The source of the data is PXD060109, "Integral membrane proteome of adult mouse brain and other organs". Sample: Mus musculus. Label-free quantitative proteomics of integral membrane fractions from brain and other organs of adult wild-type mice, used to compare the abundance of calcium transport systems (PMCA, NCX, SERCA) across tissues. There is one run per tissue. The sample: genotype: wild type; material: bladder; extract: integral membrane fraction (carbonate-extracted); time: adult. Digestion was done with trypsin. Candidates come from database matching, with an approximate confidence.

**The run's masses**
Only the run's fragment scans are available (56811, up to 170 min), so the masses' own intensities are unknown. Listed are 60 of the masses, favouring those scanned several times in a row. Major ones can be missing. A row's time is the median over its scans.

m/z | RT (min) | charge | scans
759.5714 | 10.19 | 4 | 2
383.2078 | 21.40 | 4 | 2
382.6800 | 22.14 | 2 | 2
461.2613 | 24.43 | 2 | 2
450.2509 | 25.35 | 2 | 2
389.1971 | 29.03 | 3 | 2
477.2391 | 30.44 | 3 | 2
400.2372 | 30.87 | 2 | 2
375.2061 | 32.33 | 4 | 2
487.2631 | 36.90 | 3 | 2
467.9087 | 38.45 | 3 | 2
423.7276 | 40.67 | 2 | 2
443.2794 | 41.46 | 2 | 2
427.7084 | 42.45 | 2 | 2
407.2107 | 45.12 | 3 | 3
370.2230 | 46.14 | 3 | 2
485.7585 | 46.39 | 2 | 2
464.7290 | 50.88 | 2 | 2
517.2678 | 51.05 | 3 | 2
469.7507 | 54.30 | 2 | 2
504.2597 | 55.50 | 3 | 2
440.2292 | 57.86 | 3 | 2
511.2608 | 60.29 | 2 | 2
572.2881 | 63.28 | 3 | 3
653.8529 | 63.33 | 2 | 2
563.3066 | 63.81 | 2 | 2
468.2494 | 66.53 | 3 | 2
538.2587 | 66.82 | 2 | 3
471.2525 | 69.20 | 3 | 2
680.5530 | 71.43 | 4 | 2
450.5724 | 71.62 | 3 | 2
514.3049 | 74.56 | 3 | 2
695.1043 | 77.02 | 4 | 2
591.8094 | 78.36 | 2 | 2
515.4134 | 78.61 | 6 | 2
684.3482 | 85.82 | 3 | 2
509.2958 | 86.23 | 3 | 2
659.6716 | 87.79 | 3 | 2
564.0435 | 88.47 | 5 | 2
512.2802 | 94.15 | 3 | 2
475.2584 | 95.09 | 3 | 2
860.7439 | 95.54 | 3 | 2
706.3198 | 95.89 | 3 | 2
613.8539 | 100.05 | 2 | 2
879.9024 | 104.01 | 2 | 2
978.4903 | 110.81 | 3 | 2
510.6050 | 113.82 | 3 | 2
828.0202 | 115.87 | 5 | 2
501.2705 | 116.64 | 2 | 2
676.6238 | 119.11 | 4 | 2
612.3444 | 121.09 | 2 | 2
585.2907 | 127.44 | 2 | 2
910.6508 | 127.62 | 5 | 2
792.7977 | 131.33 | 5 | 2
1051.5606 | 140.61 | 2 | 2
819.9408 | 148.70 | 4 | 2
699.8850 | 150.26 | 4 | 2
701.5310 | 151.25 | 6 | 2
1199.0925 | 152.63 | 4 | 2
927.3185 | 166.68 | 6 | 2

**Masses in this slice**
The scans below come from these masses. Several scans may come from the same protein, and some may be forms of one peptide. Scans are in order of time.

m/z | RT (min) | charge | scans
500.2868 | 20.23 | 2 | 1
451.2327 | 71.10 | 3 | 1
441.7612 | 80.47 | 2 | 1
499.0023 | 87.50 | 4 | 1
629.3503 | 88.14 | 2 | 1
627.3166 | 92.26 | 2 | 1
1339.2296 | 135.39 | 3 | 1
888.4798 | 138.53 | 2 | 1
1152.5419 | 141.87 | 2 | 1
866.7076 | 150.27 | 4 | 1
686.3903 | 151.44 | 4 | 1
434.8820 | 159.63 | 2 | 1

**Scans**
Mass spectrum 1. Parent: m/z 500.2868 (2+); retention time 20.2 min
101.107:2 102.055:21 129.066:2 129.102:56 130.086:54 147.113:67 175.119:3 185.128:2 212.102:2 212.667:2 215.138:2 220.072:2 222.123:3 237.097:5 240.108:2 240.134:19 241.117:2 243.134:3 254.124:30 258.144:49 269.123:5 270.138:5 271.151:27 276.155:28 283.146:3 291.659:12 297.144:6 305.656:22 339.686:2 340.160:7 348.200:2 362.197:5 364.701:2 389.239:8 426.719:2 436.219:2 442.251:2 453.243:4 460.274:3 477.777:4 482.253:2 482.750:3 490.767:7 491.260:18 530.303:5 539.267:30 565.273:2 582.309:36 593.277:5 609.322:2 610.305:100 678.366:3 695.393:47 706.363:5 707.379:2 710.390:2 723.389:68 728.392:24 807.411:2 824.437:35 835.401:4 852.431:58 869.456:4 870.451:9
Putative peptide: not identified
Part of the spectrum fits: NRPGNALEK, 2+, precursor 499.77. Ions: 147.11 (y1); 271.15 (b2); 276.16 (y2); 389.24 (y3); 460.27 (y4); 539.27 (b5); 610.31 (b6); 723.39 (b7); 728.39 (y7); 852.43 (b8)

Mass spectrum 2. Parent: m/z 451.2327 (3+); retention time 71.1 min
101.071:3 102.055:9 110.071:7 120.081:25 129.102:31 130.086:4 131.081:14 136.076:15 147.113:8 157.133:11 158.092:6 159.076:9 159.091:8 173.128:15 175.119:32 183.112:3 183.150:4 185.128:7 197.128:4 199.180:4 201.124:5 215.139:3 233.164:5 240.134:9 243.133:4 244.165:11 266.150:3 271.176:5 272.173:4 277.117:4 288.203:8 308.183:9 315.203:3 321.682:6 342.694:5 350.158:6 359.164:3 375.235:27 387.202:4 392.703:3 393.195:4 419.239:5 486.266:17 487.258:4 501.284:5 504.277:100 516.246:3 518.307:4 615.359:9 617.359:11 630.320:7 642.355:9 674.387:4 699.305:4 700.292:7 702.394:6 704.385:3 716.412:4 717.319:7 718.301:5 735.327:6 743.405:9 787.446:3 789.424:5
Putative peptide: EKFENSIESLR
P(correct): 99%
From: Serine beta-lactamase-like protein LACTB, mitochondrial (Lactb, Q9EP89)
Matched peaks: 504.28 (y4); 175.12 (y1); 375.24 (y3); 120.08 (Imm-F); 486.27 (y4-H2O); 173.13 (internal-SI-CO); 617.36 (y5); 102.06 (a1); 240.13 (b2-H2O); 288.20 (y2); 717.32 (b6-H2O); 735.33 (b6); 158.09 (y1-NH3); 201.12 (internal-SI); 718.30 (b6-NH3); 271.18 (y2-NH3); 277.12 (internal-FE); 243.13 (internal-IE); 387.20 (b3-H2O); 215.14 (internal-IE-CO); 704.39 (y6); 516.25 (b4-H2O); 359.16 (b6-H2O(2+)); 183.11 (internal-SI-H2O)

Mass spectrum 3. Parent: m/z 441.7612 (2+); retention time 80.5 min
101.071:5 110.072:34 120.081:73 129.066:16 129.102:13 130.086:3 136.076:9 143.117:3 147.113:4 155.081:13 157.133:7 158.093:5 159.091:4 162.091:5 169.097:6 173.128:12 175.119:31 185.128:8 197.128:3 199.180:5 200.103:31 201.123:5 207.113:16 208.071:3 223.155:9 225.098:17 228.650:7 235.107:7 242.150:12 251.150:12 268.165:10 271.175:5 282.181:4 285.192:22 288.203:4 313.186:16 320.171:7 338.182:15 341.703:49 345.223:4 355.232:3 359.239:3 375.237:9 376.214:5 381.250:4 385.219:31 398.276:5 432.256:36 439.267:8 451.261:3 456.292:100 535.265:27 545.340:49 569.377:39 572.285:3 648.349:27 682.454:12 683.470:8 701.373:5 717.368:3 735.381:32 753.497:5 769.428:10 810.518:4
Putative peptide: ISHLSGIR
P(correct): 99%
From: Serine beta-lactamase-like protein LACTB, mitochondrial (Lactb, Q9EP89)
Matched peaks: 545.34 (y5); 341.70 (y6(2+)); 432.26 (y4); 110.07 (Imm-H); 385.22 (y7(2+)); 175.12 (y1); 338.18 (b3); 173.13 (a2); 769.43 (y7); 320.17 (b3-H2O); 201.12 (b2); 158.09 (y1-NH3); 376.21 (y7-H2O(2+)); 271.18 (y2-NH3); 345.22 (y3); 288.20 (y2); 451.26 (b4)

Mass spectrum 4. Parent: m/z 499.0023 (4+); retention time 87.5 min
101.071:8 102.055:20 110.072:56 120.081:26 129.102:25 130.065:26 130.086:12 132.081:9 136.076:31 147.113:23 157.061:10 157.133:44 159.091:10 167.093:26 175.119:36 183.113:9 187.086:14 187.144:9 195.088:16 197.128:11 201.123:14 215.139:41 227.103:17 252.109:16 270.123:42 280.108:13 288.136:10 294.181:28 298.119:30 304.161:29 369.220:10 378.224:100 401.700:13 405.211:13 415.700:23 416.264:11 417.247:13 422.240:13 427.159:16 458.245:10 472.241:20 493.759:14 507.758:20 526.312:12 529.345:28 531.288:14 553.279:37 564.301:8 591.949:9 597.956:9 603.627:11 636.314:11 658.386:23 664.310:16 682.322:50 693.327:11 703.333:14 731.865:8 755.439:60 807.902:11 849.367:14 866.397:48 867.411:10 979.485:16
Putative peptide: ALGHGVDLGH[+57.0215]IYGDNLER
P(correct): 30%
Lower-ranked matches: [+57.0215]-ALGHGVDLGHIYGDNLER (20%); ALGHGVD[+57.0215]LGHIYGDNLER (10%); ALGH[+57.0215]GVDLGHIYGDNLER (10%); something unlisted (30%)
The peaks do not settle the modification site.
From: Prostaglandin G/H synthase 1 (Ptgs1, P22437), if the peptide is right
Matched peaks for the first candidate: 110.07 (Imm-H); 866.40 (y7); 157.13 (a2); 175.12 (y1); 136.08 (Imm-Y); 304.16 (y2); 507.76 (b10(2+)); 102.06 (Imm-E); 979.49 (y8); 252.11 (internal-GHG); 703.33 (y6); 849.37 (y7-NH3); 531.29 (y4); 417.25 (y3); 603.63 (y16(3+)); 807.90 (y14(2+)); 867.41 (y15-H2O(2+)); 731.87 (b14(2+)); 564.30 (b11(2+))

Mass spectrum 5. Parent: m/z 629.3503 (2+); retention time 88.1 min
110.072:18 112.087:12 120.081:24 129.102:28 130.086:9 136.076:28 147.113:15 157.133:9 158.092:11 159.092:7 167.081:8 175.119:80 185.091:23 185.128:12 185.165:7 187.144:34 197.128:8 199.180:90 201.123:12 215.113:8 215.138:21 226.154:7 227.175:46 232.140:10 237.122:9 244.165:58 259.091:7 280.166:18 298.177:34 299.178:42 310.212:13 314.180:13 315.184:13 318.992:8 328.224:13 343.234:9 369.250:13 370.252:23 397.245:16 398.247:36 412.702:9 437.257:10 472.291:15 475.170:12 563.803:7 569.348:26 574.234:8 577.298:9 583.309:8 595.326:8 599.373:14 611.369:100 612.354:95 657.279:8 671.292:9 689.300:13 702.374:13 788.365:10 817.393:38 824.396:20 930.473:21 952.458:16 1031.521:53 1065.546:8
Putative peptide: LLTLDTEEVPK
P(correct): 99%
From: Tetraspanin-18 (Tspan18, Q80WR1)
Matched peaks: 199.18 (a2); 244.17 (y2); 1031.52 (y9); 227.18 (b2); 817.39 (y7); 129.10 (y1-H2O); 930.47 (y8); 147.11 (y1); 310.21 (b3-H2O); 702.37 (y6); 328.22 (b3); 475.17 (internal-DTEE); 130.09 (y1-NH3); 343.23 (y3); 583.31 (y5-H2O); 563.80 (y10-H2O(2+)); 226.15 (y2-H2O)

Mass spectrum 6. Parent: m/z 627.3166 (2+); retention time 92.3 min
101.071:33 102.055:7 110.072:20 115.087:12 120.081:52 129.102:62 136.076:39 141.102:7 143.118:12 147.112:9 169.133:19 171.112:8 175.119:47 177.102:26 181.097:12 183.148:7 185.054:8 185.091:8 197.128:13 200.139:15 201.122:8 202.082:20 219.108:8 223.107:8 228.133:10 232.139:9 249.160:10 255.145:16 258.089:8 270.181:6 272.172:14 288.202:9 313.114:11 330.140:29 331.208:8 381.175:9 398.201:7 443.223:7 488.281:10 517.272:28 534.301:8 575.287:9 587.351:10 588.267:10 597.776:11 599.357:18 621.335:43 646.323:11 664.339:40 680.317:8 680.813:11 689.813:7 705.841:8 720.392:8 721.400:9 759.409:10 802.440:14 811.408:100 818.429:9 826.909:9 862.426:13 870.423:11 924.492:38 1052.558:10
Putative peptide: SNQIFFGEVGR
P(correct): 99%
From: Mitoguardin 2 (Miga2, Q8BK03)
Matched peaks: 811.41 (y7); 120.08 (Imm-F); 175.12 (y1); 664.34 (y6); 924.49 (y8); 101.07 (Imm-Q); 330.14 (b3); 517.27 (y5); 202.08 (b2); 646.32 (y6-H2O); 313.11 (b3-NH3); 1052.56 (y9); 232.14 (y2); 575.29 (y10-NH3(2+)); 331.21 (y3); 185.05 (b2-NH3); 102.06 (Imm-E); 443.22 (b4)

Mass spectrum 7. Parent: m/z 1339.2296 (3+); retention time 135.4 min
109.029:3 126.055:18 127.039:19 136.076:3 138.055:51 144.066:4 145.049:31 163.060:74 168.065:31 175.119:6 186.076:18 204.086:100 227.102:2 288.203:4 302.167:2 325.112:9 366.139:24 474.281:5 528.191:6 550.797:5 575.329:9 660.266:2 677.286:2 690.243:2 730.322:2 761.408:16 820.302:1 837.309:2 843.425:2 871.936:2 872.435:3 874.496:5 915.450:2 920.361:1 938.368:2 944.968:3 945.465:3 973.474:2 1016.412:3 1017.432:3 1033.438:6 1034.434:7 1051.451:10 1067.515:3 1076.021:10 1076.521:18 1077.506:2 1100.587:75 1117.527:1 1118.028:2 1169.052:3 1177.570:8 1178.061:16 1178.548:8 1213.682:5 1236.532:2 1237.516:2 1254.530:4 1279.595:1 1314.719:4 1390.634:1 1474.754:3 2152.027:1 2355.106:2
Putative peptide: unidentified

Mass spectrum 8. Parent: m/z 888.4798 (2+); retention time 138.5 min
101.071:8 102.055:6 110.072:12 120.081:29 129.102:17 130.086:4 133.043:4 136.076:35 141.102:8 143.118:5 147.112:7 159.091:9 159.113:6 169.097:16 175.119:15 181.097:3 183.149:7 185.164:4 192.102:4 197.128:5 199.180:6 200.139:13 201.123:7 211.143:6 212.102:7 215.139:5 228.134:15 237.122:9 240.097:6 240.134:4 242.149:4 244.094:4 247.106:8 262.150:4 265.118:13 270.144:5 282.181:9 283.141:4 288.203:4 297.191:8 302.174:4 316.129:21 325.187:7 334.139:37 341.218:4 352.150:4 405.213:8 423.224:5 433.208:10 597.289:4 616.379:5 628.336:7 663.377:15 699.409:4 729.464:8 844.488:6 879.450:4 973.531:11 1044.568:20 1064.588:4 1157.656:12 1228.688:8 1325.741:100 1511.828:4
Putative peptide: YTSVPALAEDILQLSR
P(correct): 99%
From: Mitoguardin 2 (Miga2, Q8BK03)
Matched peaks: 1325.74 (y12); 334.14 (b3-H2O); 136.08 (Imm-Y); 1044.57 (y9); 169.10 (internal-PA); 663.38 (y12(2+)); 175.12 (y1); 265.12 (b2); 1157.66 (y10); 973.53 (y8); 433.21 (b4-H2O); 237.12 (a2); 282.18 (internal-PAL); 141.10 (internal-PA-CO); 729.46 (y6); 247.11 (b2-H2O); 1228.69 (y11); 101.07 (Imm-Q); 201.12 (internal-LS); 844.49 (y7); 102.06 (Imm-E); 616.38 (y5); 197.13 (internal-VP); 262.15 (y2); 1511.83 (y14); 352.15 (b3); 597.29 (internal-PALAED); 242.15 (internal-LQ)

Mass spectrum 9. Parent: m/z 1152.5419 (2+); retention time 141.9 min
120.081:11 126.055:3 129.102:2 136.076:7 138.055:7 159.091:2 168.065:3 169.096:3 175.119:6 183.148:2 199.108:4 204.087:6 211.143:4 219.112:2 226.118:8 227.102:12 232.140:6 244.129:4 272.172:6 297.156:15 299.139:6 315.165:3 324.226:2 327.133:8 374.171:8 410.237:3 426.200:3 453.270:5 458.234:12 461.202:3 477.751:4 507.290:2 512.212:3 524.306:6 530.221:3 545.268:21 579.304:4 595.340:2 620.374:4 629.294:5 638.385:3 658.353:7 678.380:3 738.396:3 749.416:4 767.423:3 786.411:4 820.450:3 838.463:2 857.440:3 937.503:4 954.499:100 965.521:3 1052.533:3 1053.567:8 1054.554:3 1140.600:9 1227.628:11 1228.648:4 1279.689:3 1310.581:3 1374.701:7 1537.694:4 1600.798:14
Putative peptide: YYVAGNVNLEEMLNDFWAR
P(correct): 90%
From: Glypican-4 (Gpc4, P51655)
Matched peaks: 120.08 (Imm-F); 327.13 (b2); 136.08 (Imm-Y); 299.14 (a2); 175.12 (y1); 1537.69 (y12); 579.30 (y4); 1310.58 (y10); 426.20 (b3); 159.09 (Imm-W)
Probably co-isolated: AATAPLLEAVDNLSAFASNPEFSSVPAQISPEGR, 3+, precursor 1152.92. Ions: 232.14 (y2); 244.13 (b3); 315.17 (b4); 458.23 (y4); 545.27 (y5); 638.39 (b7); 658.35 (y6); 767.42 (b8); 786.41 (y7); 838.46 (b9); 857.44 (y8); 954.50 (y9); 1053.57 (y10); 1140.60 (y11); 1227.63 (y12); 1279.69 (b13); 1374.70 (y13); 1600.80 (y15)

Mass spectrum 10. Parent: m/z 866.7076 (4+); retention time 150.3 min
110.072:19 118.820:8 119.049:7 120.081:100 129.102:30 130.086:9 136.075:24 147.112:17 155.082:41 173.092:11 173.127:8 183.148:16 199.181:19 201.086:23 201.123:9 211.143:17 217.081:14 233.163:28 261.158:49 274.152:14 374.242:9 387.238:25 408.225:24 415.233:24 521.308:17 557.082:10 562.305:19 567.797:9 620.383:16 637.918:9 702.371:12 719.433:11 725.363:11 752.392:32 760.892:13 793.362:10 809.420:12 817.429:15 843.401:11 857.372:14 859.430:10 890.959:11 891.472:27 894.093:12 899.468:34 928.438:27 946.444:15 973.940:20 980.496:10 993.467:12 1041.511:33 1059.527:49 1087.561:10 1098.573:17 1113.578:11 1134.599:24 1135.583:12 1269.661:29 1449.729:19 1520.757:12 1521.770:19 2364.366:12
Putative peptide: EALFYNHALPLPGFIFLASDIYDHVVLFNK
P(correct): 99%
From: Nucleotide sugar transporter SLC35B4 (Slc35b4, Q8CIA5)
Matched peaks: 120.08 (Imm-F); 1059.53 (b9); 261.16 (y2); 155.08 (internal-PG); 1041.51 (b9-H2O); 752.39 (y13-NH3(2+)); 129.10 (y1-H2O); 1269.66 (b11); 928.44 (b8-H2O); 408.23 (y3); 415.23 (internal-LPGF); 136.08 (Imm-Y); 1134.60 (y9); 201.09 (b2); 110.07 (Imm-H); 562.31 (internal-PGFIF); 1521.77 (y13 isotope); 1449.73 (y12); 521.31 (y4); 211.14 (internal-LP); 147.11 (y1); 183.15 (internal-LP-CO); 620.38 (y5); 817.43 (y14(2+)); 946.44 (b8); 760.89 (y13(2+)); 1520.76 (y13); 719.43 (y6); 890.96 (y15(2+)); 173.09 (a2); 725.36 (y12(2+)); 374.24 (internal-IFL); 567.80 (y9(2+)); 130.09 (y1-NH3)

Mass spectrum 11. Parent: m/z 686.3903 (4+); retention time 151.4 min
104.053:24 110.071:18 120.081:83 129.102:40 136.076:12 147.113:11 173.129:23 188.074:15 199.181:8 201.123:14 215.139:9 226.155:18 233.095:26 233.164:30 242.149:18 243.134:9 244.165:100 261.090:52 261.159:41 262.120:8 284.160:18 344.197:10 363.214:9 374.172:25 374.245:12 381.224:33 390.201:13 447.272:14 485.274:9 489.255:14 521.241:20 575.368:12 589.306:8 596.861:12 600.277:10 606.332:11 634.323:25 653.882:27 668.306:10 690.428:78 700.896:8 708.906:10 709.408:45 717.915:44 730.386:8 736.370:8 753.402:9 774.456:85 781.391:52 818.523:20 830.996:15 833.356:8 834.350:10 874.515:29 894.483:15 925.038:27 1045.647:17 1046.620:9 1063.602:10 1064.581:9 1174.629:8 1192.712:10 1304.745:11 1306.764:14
Putative peptide: MELFLFLTSILQNFNLKPLVHPK
P(correct): 99%
From: Cytochrome P450 2C37 (Cyp2c37, P56654) (or a close relative)
Matched peaks: 244.17 (y2); 774.46 (y13(2+)); 120.08 (Imm-F); 690.43 (y6); 781.39 (b6); 261.09 (b2); 709.41 (y12-NH3(2+)); 717.92 (y12(2+)); 261.16 (internal-LF); 129.10 (y1-H2O); 381.22 (y3); 233.16 (internal-LF-CO); 874.52 (y15(2+)); 653.88 (y11(2+)); 925.04 (y16(2+)); 233.10 (a2); 374.17 (b3); 634.32 (b5); 104.05 (Imm-M); 173.13 (internal-SI-CO); 521.24 (b4); 818.52 (y7); 110.07 (Imm-H); 242.15 (internal-LQ); 226.16 (y2-H2O); 1045.65 (y9); 894.48 (b7); 831.00 (y14(2+)); 447.27 (internal-PLVH); 1306.76 (y11); 201.12 (internal-SI); 390.20 (internal-ELF); 596.86 (y10(2+)); 374.25 (internal-LFL); 147.11 (y1); 606.33 (a5); 1192.71 (y10); 753.40 (a6); 215.14 (internal-LT); 243.13 (internal-EL); 363.21 (y3-H2O); 262.12 (internal-NF)

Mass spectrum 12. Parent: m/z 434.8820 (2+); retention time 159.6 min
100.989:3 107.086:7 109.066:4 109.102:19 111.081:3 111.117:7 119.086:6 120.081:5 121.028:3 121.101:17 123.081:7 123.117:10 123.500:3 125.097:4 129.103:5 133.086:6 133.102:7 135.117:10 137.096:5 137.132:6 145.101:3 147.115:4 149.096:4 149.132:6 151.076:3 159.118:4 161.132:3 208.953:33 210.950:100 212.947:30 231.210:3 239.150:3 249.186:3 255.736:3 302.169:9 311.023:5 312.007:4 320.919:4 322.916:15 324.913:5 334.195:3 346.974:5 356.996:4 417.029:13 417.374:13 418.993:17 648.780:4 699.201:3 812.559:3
Putative peptide: unknown

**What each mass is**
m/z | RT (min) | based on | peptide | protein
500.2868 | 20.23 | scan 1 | unlabelled | -
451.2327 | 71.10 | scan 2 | EKFENSIESLR | Lactb
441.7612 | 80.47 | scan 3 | ISHLSGIR | Lactb
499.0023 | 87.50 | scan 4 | ALGHGVDLGH[+57.0215]IYGDNLER (only a guess) | Ptgs1, if the peptide is right
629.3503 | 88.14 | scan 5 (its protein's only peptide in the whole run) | LLTLDTEEVPK | Tspan18 (rests on one peptide)
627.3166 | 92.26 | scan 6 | SNQIFFGEVGR | Miga2
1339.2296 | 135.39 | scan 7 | unlabelled | -
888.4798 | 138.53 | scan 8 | YTSVPALAEDILQLSR | Miga2
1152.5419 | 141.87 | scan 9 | YYVAGNVNLEEMLNDFWAR | Gpc4
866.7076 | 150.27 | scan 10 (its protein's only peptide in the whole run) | EALFYNHALPLPGFIFLASDIYDHVVLFNK | Slc35b4 (rests on one peptide)
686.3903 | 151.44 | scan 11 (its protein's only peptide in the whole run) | MELFLFLTSILQNFNLKPLVHPK | Cyp2c37 (or a close relative) (rests on one peptide)
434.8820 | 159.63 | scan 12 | unlabelled | -

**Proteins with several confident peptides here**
- Scans 2 and 3: 2 peptides of Serine beta-lactamase-like protein LACTB, mitochondrial (Lactb, Q9EP89). These scans cover residues 212-219 and 300-310 of its 551 residues.
- Scans 6 and 8: 2 peptides of Mitoguardin 2 (Miga2, Q8BK03). These scans cover residues 368-378 and 543-558 of its 593 residues.